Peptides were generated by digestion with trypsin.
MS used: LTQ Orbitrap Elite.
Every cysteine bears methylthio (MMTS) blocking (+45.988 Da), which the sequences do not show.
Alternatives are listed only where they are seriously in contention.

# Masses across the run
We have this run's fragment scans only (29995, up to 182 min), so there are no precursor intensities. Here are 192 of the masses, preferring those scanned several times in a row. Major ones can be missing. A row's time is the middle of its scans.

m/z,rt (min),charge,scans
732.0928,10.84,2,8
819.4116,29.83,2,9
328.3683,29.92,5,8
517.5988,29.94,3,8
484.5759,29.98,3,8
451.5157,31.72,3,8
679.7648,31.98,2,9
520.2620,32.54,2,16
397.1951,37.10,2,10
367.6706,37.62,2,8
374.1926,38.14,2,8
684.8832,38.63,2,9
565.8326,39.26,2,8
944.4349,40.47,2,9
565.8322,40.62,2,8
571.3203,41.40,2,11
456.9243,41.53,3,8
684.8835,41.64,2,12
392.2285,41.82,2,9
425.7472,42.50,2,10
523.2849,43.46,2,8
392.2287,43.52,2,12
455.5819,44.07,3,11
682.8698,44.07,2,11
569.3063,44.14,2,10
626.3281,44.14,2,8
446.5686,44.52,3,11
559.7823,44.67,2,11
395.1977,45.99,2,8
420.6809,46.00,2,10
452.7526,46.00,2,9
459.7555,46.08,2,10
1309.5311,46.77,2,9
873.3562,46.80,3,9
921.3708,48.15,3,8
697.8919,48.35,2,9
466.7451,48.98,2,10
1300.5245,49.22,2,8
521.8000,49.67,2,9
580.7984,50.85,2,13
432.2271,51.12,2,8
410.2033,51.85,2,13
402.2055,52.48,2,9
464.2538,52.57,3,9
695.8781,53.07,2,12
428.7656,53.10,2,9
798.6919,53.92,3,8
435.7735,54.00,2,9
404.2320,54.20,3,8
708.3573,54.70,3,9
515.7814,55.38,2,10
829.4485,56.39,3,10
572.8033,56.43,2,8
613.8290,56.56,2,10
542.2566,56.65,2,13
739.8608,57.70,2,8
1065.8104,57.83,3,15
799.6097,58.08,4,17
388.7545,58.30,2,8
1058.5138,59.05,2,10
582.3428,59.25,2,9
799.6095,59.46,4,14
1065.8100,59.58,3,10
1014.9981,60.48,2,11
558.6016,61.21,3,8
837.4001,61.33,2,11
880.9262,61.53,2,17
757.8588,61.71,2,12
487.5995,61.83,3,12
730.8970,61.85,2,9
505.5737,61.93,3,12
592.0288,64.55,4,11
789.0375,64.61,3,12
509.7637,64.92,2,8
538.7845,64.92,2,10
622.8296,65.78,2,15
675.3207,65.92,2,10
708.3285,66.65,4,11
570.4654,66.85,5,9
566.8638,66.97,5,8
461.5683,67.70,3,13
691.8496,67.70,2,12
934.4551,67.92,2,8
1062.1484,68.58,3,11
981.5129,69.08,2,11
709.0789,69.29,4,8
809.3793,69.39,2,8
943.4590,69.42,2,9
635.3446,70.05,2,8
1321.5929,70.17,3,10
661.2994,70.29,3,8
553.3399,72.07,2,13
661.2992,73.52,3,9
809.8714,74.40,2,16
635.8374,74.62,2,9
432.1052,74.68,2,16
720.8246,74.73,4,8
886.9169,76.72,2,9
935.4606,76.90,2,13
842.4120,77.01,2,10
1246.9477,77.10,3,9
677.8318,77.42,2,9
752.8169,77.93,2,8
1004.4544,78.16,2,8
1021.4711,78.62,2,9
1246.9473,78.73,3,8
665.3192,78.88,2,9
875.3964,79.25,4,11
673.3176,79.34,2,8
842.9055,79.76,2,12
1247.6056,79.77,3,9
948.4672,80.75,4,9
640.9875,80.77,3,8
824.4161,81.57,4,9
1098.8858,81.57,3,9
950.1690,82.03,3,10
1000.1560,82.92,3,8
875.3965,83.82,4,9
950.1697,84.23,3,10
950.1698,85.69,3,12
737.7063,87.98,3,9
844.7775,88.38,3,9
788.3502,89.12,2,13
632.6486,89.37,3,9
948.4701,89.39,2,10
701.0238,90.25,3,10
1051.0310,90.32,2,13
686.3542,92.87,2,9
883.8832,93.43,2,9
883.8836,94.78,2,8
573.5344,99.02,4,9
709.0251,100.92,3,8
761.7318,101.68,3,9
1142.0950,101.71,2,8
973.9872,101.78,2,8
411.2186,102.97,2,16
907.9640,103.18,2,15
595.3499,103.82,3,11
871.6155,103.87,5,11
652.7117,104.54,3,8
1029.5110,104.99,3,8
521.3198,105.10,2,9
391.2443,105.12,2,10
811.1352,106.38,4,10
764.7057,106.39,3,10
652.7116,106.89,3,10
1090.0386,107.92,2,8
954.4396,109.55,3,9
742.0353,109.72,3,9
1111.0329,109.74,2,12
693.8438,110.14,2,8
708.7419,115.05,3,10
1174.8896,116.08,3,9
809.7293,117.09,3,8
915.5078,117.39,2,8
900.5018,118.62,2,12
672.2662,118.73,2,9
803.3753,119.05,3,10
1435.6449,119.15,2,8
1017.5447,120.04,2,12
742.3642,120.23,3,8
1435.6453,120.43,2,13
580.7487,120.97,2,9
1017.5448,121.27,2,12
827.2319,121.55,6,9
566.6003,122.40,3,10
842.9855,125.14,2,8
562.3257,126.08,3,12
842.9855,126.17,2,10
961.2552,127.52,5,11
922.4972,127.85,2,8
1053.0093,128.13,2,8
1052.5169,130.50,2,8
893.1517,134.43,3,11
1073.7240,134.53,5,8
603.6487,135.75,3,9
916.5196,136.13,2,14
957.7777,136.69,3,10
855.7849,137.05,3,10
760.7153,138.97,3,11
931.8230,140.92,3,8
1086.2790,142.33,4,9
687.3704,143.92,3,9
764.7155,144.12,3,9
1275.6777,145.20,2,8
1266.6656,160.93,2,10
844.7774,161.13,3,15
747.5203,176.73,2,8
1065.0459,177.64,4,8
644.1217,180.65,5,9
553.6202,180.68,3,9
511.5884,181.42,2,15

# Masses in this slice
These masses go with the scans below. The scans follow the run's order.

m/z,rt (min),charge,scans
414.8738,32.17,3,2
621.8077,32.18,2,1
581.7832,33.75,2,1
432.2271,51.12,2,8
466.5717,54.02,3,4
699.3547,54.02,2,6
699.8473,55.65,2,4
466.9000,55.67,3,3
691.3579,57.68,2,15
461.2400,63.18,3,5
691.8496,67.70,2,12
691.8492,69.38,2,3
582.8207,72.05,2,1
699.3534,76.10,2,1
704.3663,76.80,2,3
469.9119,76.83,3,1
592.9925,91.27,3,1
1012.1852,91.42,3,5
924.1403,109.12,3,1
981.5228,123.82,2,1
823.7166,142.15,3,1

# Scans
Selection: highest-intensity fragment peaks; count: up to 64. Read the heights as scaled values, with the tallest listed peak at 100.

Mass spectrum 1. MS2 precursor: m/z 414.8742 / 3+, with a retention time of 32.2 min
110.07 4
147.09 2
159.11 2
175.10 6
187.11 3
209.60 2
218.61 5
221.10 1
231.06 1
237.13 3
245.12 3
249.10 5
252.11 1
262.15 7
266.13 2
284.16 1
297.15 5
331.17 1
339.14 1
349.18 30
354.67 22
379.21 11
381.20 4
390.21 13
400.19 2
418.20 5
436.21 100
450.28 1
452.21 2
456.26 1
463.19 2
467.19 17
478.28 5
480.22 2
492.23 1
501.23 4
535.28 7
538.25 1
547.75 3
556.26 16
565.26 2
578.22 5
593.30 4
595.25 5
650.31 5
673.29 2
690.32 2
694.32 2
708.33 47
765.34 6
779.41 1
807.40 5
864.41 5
Marked peaks:
immonium H	110.07
VS-CO internal	159.11
VS internal	187.11
y(4)-H2O^2+	209.60
y(4)^2+	218.61
DD internal	231.06
HV internal	237.13
y(2)-NH3	245.12
y(2)	262.15
b(5)^2+	297.15
y(3)-H2O	331.17
y(3)	349.18
b(6)^2+	354.67
b(3)	379.21
y(4)-H2O	418.20
y(4)	436.21
a(4)	450.28
HVDD internal	467.19
b(4)	478.28
QHVD internal	480.22
y(9)-H2O^2+	492.23
y(9)^2+	501.23
y(5)	535.28
y(10)-H2O^2+	556.26
y(10)^2+	565.26
b(5)	593.30
y(6)	650.31
b(6)-H2O	690.32
b(6)	708.33
y(7)	765.34
a(7)	779.41
b(7)	807.40
y(8)	864.41
Best candidate: IQHVDDVSSSR
Est. probability: 99%

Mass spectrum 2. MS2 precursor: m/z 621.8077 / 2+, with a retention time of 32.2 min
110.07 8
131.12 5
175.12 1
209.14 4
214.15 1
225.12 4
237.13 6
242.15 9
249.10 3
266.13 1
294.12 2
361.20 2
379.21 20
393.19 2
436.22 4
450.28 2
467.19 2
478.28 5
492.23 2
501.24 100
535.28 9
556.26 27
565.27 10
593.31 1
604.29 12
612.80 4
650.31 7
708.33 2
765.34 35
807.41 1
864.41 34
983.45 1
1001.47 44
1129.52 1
Same neutral mass as scan 1, in a different charge state and at about the same time. Recurring here: that scan's b(7), y(4), y(5), y(6), y(7), y(8), y(9)^2+ and y(10)^2+.
Marked peaks:
immonium H	110.07
y(1)	175.12
HV-CO internal	209.14
a(2)	214.15
b(2)-NH3	225.12
HV internal	237.13
b(2)	242.15
b(3)-H2O	361.20
b(3)	379.21
y(4)	436.22
a(4)	450.28
HVDD internal	467.19
b(4)	478.28
y(9)-H2O^2+	492.23
y(9)^2+	501.24
y(5)	535.28
y(10)-H2O^2+	556.26
y(10)^2+	565.27
b(5)	593.31
parent-H2O^2+	612.80
y(6)	650.31
b(6)	708.33
y(7)	765.34
b(7)	807.41
y(8)	864.41
y(9)-H2O	983.45
y(9)	1001.47
y(10)	1129.52
Best candidate: IQHVDDVSSSR
Est. probability: 99%

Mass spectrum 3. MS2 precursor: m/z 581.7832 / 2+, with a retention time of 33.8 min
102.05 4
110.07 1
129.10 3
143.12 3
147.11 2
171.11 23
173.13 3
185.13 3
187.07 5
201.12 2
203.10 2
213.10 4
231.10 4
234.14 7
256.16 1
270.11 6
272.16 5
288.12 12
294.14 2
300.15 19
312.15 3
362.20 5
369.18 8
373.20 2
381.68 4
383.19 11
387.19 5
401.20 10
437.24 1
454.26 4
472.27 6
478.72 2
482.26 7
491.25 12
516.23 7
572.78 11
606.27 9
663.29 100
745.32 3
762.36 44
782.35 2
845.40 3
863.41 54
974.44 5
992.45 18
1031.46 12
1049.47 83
Marked peaks:
immonium E	102.05
y(1)-H2O	129.10
a(2)	143.12
y(1)	147.11
b(2)	171.11
TV-CO internal	173.13
GE internal	187.07
TV internal	201.12
ET-CO internal	203.10
ET internal	231.10
y(2)	234.14
GET-H2O internal	270.11
GET internal	288.12
b(3)	300.15
y(3)	362.20
y(7)^2+	381.68
b(4)-H2O	383.19
GETV internal	387.19
b(4)	401.20
b(5)-H2O	482.26
y(4)	491.25
y(10)-H2O^2+	516.23
parent-H2O^2+	572.78
y(5)	606.27
y(6)	663.29
y(7)	762.36
y(8)-H2O	845.40
y(8)	863.41
y(9)-H2O	974.44
y(9)	992.45
y(10)-H2O	1031.46
y(10)	1049.47
Best candidate: IGETVGDEQSK
Est. probability: 99%

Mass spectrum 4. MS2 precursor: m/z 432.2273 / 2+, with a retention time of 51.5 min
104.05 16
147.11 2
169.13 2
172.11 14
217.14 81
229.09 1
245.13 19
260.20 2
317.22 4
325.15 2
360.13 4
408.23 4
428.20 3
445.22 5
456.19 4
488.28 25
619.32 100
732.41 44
Marked peaks:
immonium M	104.05
y(1)	147.11
a(2)	217.14
GNG internal	229.09
b(2)	245.13
y(2)	260.20
y(3)	317.22
MGNG internal	360.13
y(5)	488.28
y(6)	619.32
y(7)	732.41
Best candidate: MLMGNGLK
Est. probability: 99%

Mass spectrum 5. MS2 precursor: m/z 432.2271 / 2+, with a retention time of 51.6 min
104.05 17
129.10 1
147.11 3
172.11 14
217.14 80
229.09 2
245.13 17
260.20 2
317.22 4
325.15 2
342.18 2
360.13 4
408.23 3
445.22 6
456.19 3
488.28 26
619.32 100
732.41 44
The same precursor as scan 4 and at about the same time. The peaks in common include that scan's b(2), y(1), y(2), y(3), y(5), y(6) and y(7).
Marked peaks:
immonium M	104.05
y(1)-H2O	129.10
y(1)	147.11
a(2)	217.14
GNG internal	229.09
b(2)	245.13
y(2)	260.20
y(3)	317.22
GNGL internal	342.18
MGNG internal	360.13
y(5)	488.28
y(6)	619.32
y(7)	732.41
Best candidate: MLMGNGLK
Est. probability: 99%

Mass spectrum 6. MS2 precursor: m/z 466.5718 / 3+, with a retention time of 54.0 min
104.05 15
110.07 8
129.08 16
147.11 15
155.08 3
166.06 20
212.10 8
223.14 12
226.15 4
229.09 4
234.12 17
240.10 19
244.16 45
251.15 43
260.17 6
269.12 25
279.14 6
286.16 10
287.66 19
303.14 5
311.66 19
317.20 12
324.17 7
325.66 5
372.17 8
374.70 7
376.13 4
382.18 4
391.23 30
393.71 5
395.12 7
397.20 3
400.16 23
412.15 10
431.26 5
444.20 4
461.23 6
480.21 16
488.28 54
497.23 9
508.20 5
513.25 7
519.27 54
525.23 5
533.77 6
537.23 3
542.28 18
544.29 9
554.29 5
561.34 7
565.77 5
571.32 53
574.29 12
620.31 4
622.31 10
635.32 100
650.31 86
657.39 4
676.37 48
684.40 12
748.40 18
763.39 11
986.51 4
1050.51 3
Marked peaks:
immonium M	104.05
immonium H	110.07
PG internal	155.08
GNG internal	229.09
b(2)	251.15
PGN internal	269.12
b(6)^2+	325.66
y(7)^2+	374.70
PGNM internal	400.16
y(4)	431.26
y(5)	488.28
PGNML internal	513.25
b(5)	519.27
y(11)-NH3^2+	565.77
y(6)-CH4SO	571.32
a(6)	622.31
y(6)	635.32
b(6)	650.31
y(7)-CH4SO	684.40
y(7)	748.40
b(7)	763.39
y(10)-CH4SO	986.51
y(10)	1050.51
Best candidate: IHPGNMLM[Oxidation]GNGLK
Est. probability: 99%

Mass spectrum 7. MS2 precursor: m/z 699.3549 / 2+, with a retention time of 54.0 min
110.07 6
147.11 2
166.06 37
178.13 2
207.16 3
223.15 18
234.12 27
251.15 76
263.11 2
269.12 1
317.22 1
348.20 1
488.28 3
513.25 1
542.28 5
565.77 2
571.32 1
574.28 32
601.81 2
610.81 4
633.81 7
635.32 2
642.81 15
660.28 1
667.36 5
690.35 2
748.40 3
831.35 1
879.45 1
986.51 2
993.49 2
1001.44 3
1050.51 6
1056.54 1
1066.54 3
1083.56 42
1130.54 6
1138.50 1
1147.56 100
The same neutral mass as scan 6, at another charge and at about the same time. Recurring here: that scan's b(2), y(5), y(6), y(7) and y(10).
Marked peaks:
immonium H	110.07
y(1)	147.11
a(2)	223.15
b(2)	251.15
PGN internal	269.12
y(3)	317.22
b(3)	348.20
y(5)	488.28
PGNML internal	513.25
y(11)-CH4SO^2+	542.28
y(11)-NH3^2+	565.77
y(6)-CH4SO	571.32
y(11)^2+	574.28
y(12)-CH4SO^2+	610.81
y(6)	635.32
y(12)^2+	642.81
PGNMLM[Oxidation] internal	660.28
parent-CH4SO^2+	667.36
parent-H2O^2+	690.35
y(7)	748.40
y(8)	879.45
y(10)-CH4SO	986.51
y(9)	993.49
y(10)	1050.51
y(11)-CH4SO	1083.56
y(11)-NH3	1130.54
b(11)	1138.50
y(11)	1147.56
Best candidate: IHPGNMLM[Oxidation]GNGLK
Est. probability: 99%

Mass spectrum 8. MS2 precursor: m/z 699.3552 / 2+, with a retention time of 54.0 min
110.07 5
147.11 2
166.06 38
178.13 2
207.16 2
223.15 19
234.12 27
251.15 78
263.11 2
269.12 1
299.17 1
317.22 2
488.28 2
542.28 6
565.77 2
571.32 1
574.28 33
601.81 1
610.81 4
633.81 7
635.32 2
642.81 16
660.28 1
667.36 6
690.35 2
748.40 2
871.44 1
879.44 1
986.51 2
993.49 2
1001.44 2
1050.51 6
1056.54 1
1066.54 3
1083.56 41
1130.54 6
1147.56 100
The same precursor as scan 7 and at about the same time. Shared peaks include scan 7's y(6), y(7), y(8), y(9), y(10), y(11), y(11)^2+ and y(12)^2+.
Marked peaks:
immonium H	110.07
y(1)	147.11
a(2)	223.15
b(2)	251.15
PGN internal	269.12
y(3)	317.22
y(5)	488.28
y(11)-CH4SO^2+	542.28
y(11)-NH3^2+	565.77
y(6)-CH4SO	571.32
y(11)^2+	574.28
y(12)-CH4SO^2+	610.81
y(6)	635.32
y(12)^2+	642.81
PGNMLM[Oxidation] internal	660.28
parent-CH4SO^2+	667.36
parent-H2O^2+	690.35
y(7)	748.40
y(8)	879.44
y(10)-CH4SO	986.51
y(9)	993.49
y(10)	1050.51
y(11)-CH4SO	1083.56
y(11)-NH3	1130.54
y(11)	1147.56
Best candidate: IHPGNMLM[Oxidation]GNGLK
Est. probability: 99%

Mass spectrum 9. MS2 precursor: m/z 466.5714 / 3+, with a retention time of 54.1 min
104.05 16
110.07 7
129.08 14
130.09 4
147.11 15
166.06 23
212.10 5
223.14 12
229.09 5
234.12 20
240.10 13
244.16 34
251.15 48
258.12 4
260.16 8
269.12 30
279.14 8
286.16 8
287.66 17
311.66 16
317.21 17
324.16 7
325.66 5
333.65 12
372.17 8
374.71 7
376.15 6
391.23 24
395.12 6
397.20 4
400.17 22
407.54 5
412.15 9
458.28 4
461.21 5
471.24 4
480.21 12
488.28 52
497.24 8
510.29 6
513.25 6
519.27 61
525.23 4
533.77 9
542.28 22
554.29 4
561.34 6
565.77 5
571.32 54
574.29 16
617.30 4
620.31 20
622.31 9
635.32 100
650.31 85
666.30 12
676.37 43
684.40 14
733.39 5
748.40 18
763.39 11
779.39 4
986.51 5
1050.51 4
Same precursor as scan 6 and at about the same time. Shared peaks include scan 6's b(6), b(6)^2+, b(7), y(5), y(6), y(7), y(7)^2+ and y(10).
Marked peaks:
immonium M	104.05
immonium H	110.07
y(1)-NH3	130.09
GNG internal	229.09
b(2)	251.15
PGN internal	269.12
b(6)^2+	325.66
y(7)^2+	374.71
PGNM internal	400.17
y(5)	488.28
PGNML internal	513.25
b(5)	519.27
y(11)-CH4SO^2+	542.28
y(11)-NH3^2+	565.77
y(6)-CH4SO	571.32
y(11)^2+	574.29
b(12)-H2O^2+	617.30
a(6)	622.31
y(6)	635.32
b(6)	650.31
y(7)-CH4SO	684.40
y(7)	748.40
b(7)	763.39
y(10)-CH4SO	986.51
y(10)	1050.51
Best candidate: IHPGNMLM[Oxidation]GNGLK
Est. probability: 99%

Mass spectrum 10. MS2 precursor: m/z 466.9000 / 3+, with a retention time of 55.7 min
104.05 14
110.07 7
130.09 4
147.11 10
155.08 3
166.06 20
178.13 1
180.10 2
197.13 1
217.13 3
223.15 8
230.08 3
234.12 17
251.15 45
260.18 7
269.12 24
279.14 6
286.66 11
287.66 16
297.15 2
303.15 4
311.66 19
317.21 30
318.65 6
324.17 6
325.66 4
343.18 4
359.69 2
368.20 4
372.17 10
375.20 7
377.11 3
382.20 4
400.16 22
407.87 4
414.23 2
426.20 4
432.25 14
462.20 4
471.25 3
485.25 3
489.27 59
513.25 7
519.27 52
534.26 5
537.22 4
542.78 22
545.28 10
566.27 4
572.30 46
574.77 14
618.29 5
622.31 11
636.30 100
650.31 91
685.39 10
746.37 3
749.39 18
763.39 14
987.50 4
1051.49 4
Against scan 8, this peptide measures about 0.98 Da heavier. Shared peaks include that scan's b(2) and y(1). Moved by the same mass, divided by the ion's charge: that scan's y(5) to 489.27, y(6) to 636.30, y(7) to 749.39, y(10) to 1051.49, y(11)^2+ to 574.77.
Marked peaks:
immonium M	104.05
immonium H	110.07
y(1)-NH3	130.09
y(1)	147.11
PG internal	155.08
a(2)	223.15
GN[Deamidated]G internal	230.08
b(2)	251.15
PGN internal	269.12
y(6)-CH4SO^2+	286.66
y(6)^2+	318.65
b(6)^2+	325.66
y(7)^2+	375.20
M[Oxidation]GN[Deamidated]G internal	377.11
b(7)^2+	382.20
PGNM internal	400.16
y(4)-H2O	414.23
y(4)	432.25
y(5)	489.27
PGNML internal	513.25
b(5)	519.27
y(11)-CH4SO^2+	542.78
y(11)-NH3^2+	566.27
y(6)-CH4SO	572.30
y(11)^2+	574.77
a(6)	622.31
y(6)	636.30
b(6)	650.31
y(7)-CH4SO	685.39
b(7)-NH3	746.37
y(7)	749.39
b(7)	763.39
y(10)-CH4SO	987.50
y(10)	1051.49
Best candidate: IHPGNMLM[Oxidation]GN[Deamidated]GLK
Est. probability: 98%

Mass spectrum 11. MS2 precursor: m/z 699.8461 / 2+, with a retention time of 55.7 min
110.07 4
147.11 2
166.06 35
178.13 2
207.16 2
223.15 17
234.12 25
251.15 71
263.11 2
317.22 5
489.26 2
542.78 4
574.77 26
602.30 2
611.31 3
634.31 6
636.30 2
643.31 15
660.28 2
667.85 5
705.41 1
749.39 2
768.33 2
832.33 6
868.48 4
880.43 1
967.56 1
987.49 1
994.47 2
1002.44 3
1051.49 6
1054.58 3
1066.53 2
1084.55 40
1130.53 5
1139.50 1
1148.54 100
The same neutral mass as scan 10, at another charge and at about the same time. The peaks in common include that scan's b(2), y(1), y(5), y(6), y(7), y(10) and y(11)^2+.
Marked peaks:
immonium H	110.07
y(1)	147.11
a(2)	223.15
b(2)	251.15
y(3)	317.22
y(5)	489.26
y(11)-CH4SO^2+	542.78
y(11)^2+	574.77
y(12)-CH4SO^2+	611.31
y(6)	636.30
y(12)^2+	643.31
PGNMLM[Oxidation] internal	660.28
parent-CH4SO^2+	667.85
y(7)	749.39
y(8)	880.43
y(10)-CH4SO	987.49
y(9)	994.47
y(10)	1051.49
y(11)-CH4SO	1084.55
b(11)	1139.50
y(11)	1148.54
Best candidate: IHPGNMLM[Oxidation]GN[Deamidated]GLK
Est. probability: 95%

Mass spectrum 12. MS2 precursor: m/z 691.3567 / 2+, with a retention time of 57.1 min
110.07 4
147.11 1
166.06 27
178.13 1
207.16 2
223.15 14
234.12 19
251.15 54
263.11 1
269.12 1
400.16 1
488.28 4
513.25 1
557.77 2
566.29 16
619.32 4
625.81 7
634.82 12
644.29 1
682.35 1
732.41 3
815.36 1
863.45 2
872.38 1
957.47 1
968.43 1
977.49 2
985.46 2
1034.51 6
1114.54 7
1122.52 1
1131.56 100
Against scan 9, the neutral mass is about 15.99 Da lighter. Recurring here: scan 9's b(2) and y(5). Shifted by that mass, divided by the ion's charge: scan 9's y(6) to 619.32, y(7) to 732.41, y(10) to 1034.51, y(11)^2+ to 566.29.
Marked peaks:
immonium H	110.07
y(1)	147.11
a(2)	223.15
b(2)	251.15
PGN internal	269.12
PGNM internal	400.16
y(5)	488.28
PGNML internal	513.25
y(11)-NH3^2+	557.77
y(11)^2+	566.29
y(6)	619.32
y(12)^2+	634.82
PGNMLM internal	644.29
parent-H2O^2+	682.35
y(7)	732.41
y(8)	863.45
y(9)	977.49
y(10)	1034.51
y(11)-NH3	1114.54
b(11)	1122.52
y(11)	1131.56
Best candidate: IHPGNMLMGNGLK
Est. probability: 99%

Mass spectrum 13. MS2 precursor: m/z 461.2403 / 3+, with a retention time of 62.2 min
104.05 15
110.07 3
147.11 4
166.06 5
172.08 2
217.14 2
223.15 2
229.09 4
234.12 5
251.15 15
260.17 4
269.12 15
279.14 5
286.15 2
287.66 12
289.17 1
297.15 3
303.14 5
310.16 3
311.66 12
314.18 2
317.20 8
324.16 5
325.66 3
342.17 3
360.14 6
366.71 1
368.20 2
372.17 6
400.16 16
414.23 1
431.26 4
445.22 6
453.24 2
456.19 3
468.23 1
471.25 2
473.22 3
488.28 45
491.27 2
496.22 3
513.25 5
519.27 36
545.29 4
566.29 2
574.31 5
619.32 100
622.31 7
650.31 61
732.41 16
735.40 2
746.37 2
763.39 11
The same neutral mass as scan 12, in a different charge state, but 5 min later. Recurring here: that scan's b(2), y(1), y(5), y(6), y(7) and y(11)^2+.
Marked peaks:
immonium M	104.05
immonium H	110.07
y(1)	147.11
a(2)	223.15
GNG internal	229.09
b(2)	251.15
PGN internal	269.12
y(6)^2+	310.16
b(6)^2+	325.66
GNGL internal	342.17
MGNG internal	360.14
y(7)^2+	366.71
PGNM internal	400.16
y(4)-NH3	414.23
y(4)	431.26
y(5)-NH3	471.25
y(5)	488.28
a(5)	491.27
PGNML internal	513.25
b(5)	519.27
y(11)^2+	566.29
y(6)	619.32
a(6)	622.31
b(6)	650.31
y(7)	732.41
a(7)	735.40
b(7)-NH3	746.37
b(7)	763.39
Best candidate: IHPGNMLMGNGLK
Est. probability: 99%

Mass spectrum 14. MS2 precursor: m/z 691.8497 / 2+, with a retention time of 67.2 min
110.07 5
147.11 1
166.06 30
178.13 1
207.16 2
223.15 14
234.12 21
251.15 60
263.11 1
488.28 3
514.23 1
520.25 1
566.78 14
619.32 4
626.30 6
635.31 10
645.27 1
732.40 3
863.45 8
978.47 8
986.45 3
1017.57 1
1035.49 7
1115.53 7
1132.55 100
Relative to scan 13, the neutral mass is about 0.99 Da heavier. The peaks in common include scan 13's b(2), y(1), y(5), y(6) and y(7). Moved by the same mass, divided by the ion's charge: that scan's b(5) to 520.25, y(11)^2+ to 566.78.
Marked peaks:
immonium H	110.07
y(1)	147.11
a(2)	223.15
b(2)	251.15
y(5)	488.28
PGN[Deamidated]ML internal	514.23
b(5)	520.25
y(11)^2+	566.78
y(6)	619.32
y(12)^2+	635.31
PGN[Deamidated]MLM internal	645.27
y(7)	732.40
y(8)	863.45
y(9)	978.47
y(10)	1035.49
y(11)-NH3	1115.53
y(11)	1132.55
Best candidate: IHPGN[Deamidated]MLMGNGLK
Est. probability: 99%

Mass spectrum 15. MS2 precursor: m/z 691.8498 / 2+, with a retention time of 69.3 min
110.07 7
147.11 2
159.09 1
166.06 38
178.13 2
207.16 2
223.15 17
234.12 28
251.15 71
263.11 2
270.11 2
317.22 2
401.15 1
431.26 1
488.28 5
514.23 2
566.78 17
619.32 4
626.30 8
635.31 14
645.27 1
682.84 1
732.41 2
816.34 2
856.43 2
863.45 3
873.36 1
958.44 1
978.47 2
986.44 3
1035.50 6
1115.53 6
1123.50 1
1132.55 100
The same precursor as scan 14, but 2 min later. Recurring here: that scan's y(6), y(7), y(8), y(9), y(10), y(11), y(11)^2+ and y(12)^2+.
Marked peaks:
immonium H	110.07
y(1)	147.11
a(2)	223.15
b(2)	251.15
PGN[Deamidated] internal	270.11
y(3)	317.22
PGN[Deamidated]M internal	401.15
y(4)	431.26
y(5)	488.28
PGN[Deamidated]ML internal	514.23
y(11)^2+	566.78
y(6)	619.32
y(12)^2+	635.31
PGN[Deamidated]MLM internal	645.27
parent-H2O^2+	682.84
y(7)	732.41
y(8)	863.45
y(9)	978.47
y(10)	1035.50
y(11)-NH3	1115.53
b(11)	1123.50
y(11)	1132.55
Best candidate: IHPGN[Deamidated]MLMGNGLK
Est. probability: 99%

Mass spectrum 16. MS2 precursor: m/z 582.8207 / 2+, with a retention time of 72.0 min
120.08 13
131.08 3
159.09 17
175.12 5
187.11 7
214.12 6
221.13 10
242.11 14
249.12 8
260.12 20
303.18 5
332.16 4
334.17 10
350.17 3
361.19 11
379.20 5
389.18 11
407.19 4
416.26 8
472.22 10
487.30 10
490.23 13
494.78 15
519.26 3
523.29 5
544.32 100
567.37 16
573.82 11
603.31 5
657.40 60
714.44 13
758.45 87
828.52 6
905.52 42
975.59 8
Marked peaks:
immonium F	120.08
a(2)	131.08
TF-CO internal	221.13
b(3)-H2O	242.11
TF internal	249.12
b(3)	260.12
y(2)	303.18
TFT-H2O internal	332.16
TFT internal	350.17
a(4)	379.20
b(4)-H2O	389.18
b(4)	407.19
y(3)	416.26
y(4)	487.30
b(5)-H2O	490.23
y(9)-H2O^2+	494.78
y(10)-H2O^2+	523.29
y(5)	544.32
parent-H2O^2+	573.82
b(6)-H2O	603.31
y(6)	657.40
y(7)	758.45
y(8)	905.52
Best candidate: TGTFTIGALQR
Est. probability: 99%

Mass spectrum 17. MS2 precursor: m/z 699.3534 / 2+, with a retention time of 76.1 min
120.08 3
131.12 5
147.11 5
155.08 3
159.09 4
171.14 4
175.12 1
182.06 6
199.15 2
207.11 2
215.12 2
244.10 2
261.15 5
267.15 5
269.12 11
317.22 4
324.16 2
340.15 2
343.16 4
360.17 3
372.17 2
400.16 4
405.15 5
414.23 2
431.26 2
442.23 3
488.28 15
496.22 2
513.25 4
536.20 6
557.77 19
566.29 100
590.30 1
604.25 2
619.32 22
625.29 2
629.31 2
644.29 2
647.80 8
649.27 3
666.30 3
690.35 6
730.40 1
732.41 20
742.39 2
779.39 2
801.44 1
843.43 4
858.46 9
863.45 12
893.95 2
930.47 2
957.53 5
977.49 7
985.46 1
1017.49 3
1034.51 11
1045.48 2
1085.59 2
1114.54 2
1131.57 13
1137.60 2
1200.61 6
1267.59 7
Same precursor as scan 7, but 22 min later. A modification may sit on another residue here, which would move the fragments between the two sites. The peaks in common include that scan's y(1), y(3) and y(5).
Marked peaks:
y(1)	147.11
PG internal	155.08
b(2)	267.15
PGN internal	269.12
y(3)	317.22
PGNM internal	400.16
y(4)-NH3	414.23
y(4)	431.26
y(5)	488.28
PGNML internal	513.25
y(11)-NH3^2+	557.77
y(11)^2+	566.29
y(6)	619.32
PGNMLM internal	644.29
b(6)-NH3	649.27
b(6)	666.30
parent-H2O^2+	690.35
y(7)	732.41
b(7)	779.39
y(8)	863.45
y(9)	977.49
y(10)-NH3	1017.49
y(10)	1034.51
y(11)-NH3	1114.54
y(11)	1131.57
y(12)-NH3	1267.59
Best candidate: IH[Oxidation]PGNMLMGNGLK
Est. probability: 75%
Lower-ranked matches: something else - 25%

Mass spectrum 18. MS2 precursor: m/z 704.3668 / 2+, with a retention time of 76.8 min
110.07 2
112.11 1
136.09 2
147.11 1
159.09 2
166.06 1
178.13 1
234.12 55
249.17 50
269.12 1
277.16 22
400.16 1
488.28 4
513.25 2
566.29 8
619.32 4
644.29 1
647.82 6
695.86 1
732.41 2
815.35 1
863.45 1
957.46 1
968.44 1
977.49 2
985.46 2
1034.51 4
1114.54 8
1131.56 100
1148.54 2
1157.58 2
Against scan 13, the neutral mass is about 26.02 Da heavier. Recurring here: scan 13's y(1), y(5), y(6), y(7) and y(11)^2+. Shifted by that mass: scan 13's b(2) to 277.16.
Marked peaks:
immonium H	110.07
a(1)	112.11
y(1)	147.11
a(2)	249.17
PGN internal	269.12
b(2)	277.16
PGNM internal	400.16
y(5)	488.28
PGNML internal	513.25
y(11)^2+	566.29
y(6)	619.32
PGNMLM internal	644.29
parent-NH3^2+	695.86
y(7)	732.41
y(8)	863.45
y(10)	1034.51
y(11)-NH3	1114.54
y(11)	1131.56
b(11)	1148.54
Best candidate: [Delta:H(2)C(2)]-IHPGNMLMGNGLK
Est. probability: 60%
Lower-ranked matches: something else - 40%

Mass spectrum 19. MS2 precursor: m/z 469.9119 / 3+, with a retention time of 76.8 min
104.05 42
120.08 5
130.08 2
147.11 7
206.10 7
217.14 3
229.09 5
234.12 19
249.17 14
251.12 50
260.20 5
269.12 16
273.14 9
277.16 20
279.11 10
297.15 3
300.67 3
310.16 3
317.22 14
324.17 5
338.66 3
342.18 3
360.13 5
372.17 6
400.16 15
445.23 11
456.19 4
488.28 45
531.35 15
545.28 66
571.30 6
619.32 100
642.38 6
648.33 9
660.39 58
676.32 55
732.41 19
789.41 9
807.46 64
Compared with scan 13, this peptide measures about 26.01 Da heavier. Recurring here: that scan's y(1), y(5), y(6), y(6)^2+ and y(7). Moved by the same mass, divided by the ion's charge: scan 13's b(2) to 277.16, b(5) to 545.28, b(6) to 676.32, b(6)^2+ to 338.66, b(7) to 789.41.
Marked peaks:
immonium M	104.05
b(2)-H2O^2+	130.08
y(1)	147.11
GNG internal	229.09
a(2)	249.17
y(2)	260.20
PGN internal	269.12
b(5)^2+	273.14
b(2)	277.16
y(6)^2+	310.16
y(3)	317.22
b(6)^2+	338.66
GNGL internal	342.18
MGNG internal	360.13
PGNM internal	400.16
y(5)	488.28
b(5)	545.28
y(6)	619.32
a(6)	648.33
b(6)	676.32
y(7)	732.41
b(7)	789.41
Best candidate: [Delta:H(2)C(2)]-IHPGNMLMGNGLK
Est. probability: 90%

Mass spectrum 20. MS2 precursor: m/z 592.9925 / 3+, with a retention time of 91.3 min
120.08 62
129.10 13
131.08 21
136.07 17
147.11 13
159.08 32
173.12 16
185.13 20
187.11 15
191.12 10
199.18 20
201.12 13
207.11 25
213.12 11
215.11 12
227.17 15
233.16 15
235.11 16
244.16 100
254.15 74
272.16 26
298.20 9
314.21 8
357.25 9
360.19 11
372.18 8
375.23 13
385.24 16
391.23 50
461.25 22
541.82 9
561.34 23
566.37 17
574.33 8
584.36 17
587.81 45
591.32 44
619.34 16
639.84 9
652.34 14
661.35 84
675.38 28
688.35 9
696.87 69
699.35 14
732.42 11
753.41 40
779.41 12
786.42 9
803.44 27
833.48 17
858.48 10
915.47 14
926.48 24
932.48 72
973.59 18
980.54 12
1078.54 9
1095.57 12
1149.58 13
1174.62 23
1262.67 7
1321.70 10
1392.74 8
Marked peaks:
immonium F	120.08
y(1)	147.11
b(2)	159.08
LA internal	185.13
SL internal	201.12
LL internal	227.17
y(2)	244.16
b(3)-H2O	254.15
b(3)	272.16
SLL internal	314.21
y(3)	391.23
AFK[GG] internal	461.25
y(5)	561.34
y(9)^2+	587.81
y(10)-H2O^2+	652.34
y(10)^2+	661.35
y(6)	675.38
y(11)-NH3^2+	688.35
y(11)^2+	696.87
y(12)^2+	753.41
y(7)-NH3	786.42
y(7)	803.44
y(8)-NH3	915.47
y(8)	932.48
y(9)	1174.62
y(10)	1321.70
y(11)	1392.74
Best candidate: ASLLAFK[GG]EQNGIFPK
Est. probability: 85%
Lower-ranked matches: something else - 15%

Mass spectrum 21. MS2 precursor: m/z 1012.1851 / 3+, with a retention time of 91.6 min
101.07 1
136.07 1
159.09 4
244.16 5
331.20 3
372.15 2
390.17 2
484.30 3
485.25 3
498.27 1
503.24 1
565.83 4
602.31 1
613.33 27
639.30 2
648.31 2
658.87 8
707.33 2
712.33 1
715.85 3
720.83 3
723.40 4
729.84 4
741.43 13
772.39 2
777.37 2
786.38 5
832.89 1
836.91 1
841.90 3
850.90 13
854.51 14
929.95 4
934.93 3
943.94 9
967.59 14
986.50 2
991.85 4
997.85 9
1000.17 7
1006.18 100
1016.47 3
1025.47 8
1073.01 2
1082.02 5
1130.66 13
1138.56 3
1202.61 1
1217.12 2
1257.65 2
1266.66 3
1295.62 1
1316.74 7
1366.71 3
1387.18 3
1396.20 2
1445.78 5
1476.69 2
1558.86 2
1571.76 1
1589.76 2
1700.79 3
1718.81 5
Marked peaks:
immonium Q	101.07
QNE internal	372.15
b(10)^2+	602.31
y(5)-H2O	613.33
b(11)^2+	658.87
y(14)-H2O^2+	850.90
parent-H2O^3+	1006.18
b(17)-H2O^2+	1016.47
b(17)^2+	1025.47
b(18)-H2O^2+	1073.01
b(18)^2+	1082.02
b(19)^2+	1138.56
b(20)^2+	1202.61
b(21)-H2O^2+	1257.65
b(21)^2+	1266.66
b(11)	1316.74
y(14)-H2O	1700.79
y(14)	1718.81
Best candidate: FDVFEKQVLPLVECNQNLIQQNELK
Est. probability: 90%

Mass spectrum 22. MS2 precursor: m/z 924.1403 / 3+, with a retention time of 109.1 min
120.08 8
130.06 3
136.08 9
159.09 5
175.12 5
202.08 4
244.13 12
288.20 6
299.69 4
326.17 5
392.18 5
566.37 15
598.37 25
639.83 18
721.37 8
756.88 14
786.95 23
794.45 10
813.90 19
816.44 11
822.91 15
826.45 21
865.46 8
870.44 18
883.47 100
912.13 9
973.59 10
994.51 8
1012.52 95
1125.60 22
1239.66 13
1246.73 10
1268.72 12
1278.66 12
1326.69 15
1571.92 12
Marked peaks:
immonium F	120.08
immonium Y	136.08
y(1)	175.12
SN internal	202.08
y(2)	288.20
y(5)^2+	299.69
y(5)	598.37
b(12)-H2O^2+	639.83
b(7)	721.37
b(14)-H2O^2+	756.88
b(15)-H2O^2+	813.90
b(8)-H2O	816.44
b(15)^2+	822.91
y(8)	826.45
b(16)-H2O^2+	870.44
y(9)	883.47
y(10)-H2O	994.51
y(10)	1012.52
y(11)	1125.60
y(12)	1239.66
b(12)-H2O	1278.66
y(13)	1326.69
Best candidate: QDGGIIHLPTYTFSNLEGGGNPNVIR as its M+1 isotope
Est. probability: 90%

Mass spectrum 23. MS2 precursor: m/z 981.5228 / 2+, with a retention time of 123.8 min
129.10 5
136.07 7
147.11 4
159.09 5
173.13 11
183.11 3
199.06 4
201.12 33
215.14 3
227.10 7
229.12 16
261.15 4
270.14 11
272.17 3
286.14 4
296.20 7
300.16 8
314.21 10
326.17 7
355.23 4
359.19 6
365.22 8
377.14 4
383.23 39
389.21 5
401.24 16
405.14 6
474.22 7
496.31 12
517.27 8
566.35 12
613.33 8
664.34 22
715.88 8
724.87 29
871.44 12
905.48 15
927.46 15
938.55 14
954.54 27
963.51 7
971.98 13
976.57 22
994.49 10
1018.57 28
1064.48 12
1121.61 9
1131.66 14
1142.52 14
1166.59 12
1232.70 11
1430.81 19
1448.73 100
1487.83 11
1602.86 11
Marked peaks:
y(1)	147.11
a(2)	173.13
b(2)-H2O	183.11
y(2)	261.15
b(3)-H2O	270.14
ILQ internal	355.23
b(4)	359.19
PATI internal	383.23
y(3)	389.21
b(5)	474.22
PATIL internal	496.31
y(4)	517.27
y(5)	664.34
y(7)	905.48
y(8)	1018.57
y(9)	1131.66
b(12)-H2O	1166.59
y(10)	1232.70
y(13)	1487.83
y(14)	1602.86
Best candidate: LSSADSPATILQIFQQNK as its M+1 isotope
Est. probability: 99%

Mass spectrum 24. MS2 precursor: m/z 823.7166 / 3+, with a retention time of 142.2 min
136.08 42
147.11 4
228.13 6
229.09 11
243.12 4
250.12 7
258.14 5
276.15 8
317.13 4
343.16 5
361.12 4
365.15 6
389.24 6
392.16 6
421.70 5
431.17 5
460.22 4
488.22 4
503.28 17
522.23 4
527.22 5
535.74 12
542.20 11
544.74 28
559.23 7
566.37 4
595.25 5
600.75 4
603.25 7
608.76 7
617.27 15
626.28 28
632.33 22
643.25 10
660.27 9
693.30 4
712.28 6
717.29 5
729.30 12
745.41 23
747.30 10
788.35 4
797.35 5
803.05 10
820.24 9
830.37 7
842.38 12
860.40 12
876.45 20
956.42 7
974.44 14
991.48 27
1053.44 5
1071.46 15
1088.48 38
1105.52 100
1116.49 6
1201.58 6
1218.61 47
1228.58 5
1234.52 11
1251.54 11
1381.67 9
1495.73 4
Marked peaks:
immonium Y	136.08
y(1)	147.11
NN internal	229.09
y(2)-H2O	258.14
y(2)	276.15
b(3)	317.13
IND internal	343.16
NDM internal	361.12
y(3)	389.24
NNY internal	392.16
b(4)	431.17
MLEN internal	488.22
y(4)	503.28
b(5)-NH3	542.20
y(9)-NH3^2+	544.74
b(5)	559.23
y(5)	632.33
b(6)-NH3	643.25
b(6)	660.27
b(7)-H2O	729.30
y(6)	745.41
b(7)	747.30
b(8)-H2O	842.38
b(8)	860.40
y(7)	876.45
b(9)-H2O	956.42
b(9)	974.44
y(8)	991.48
b(10)-NH3	1071.46
b(10)	1088.48
y(9)	1105.52
y(10)-NH3	1201.58
y(10)	1218.61
b(11)-NH3	1234.52
b(11)	1251.54
y(11)	1381.67
y(12)	1495.73
Best candidate: QGMNQTSINNYINDMLENIEK
Est. probability: 99%

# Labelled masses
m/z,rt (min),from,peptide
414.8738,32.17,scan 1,IQHVDDVSSSR
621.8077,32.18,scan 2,IQHVDDVSSSR
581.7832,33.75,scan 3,IGETVGDEQSK
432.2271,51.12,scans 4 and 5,MLMGNGLK
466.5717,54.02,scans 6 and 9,IHPGNMLM[Oxidation]GNGLK
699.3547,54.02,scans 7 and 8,IHPGNMLM[Oxidation]GNGLK
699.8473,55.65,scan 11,IHPGNMLM[Oxidation]GN[Deamidated]GLK
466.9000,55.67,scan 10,IHPGNMLM[Oxidation]GN[Deamidated]GLK
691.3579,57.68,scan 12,IHPGNMLMGNGLK
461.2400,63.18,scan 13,IHPGNMLMGNGLK
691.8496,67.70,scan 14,IHPGN[Deamidated]MLMGNGLK
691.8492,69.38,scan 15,IHPGN[Deamidated]MLMGNGLK
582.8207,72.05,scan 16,TGTFTIGALQR
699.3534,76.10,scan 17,IH[Oxidation]PGNMLMGNGLK (uncertain)
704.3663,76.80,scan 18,[Delta:H(2)C(2)]-IHPGNMLMGNGLK (uncertain)
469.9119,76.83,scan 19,[Delta:H(2)C(2)]-IHPGNMLMGNGLK
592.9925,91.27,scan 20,ASLLAFK[GG]EQNGIFPK
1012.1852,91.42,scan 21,FDVFEKQVLPLVECNQNLIQQNELK
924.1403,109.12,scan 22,QDGGIIHLPTYTFSNLEGGGNPNVIR as its M+1 isotope
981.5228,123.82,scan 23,LSSADSPATILQIFQQNK as its M+1 isotope
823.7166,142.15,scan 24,QGMNQTSINNYINDMLENIEK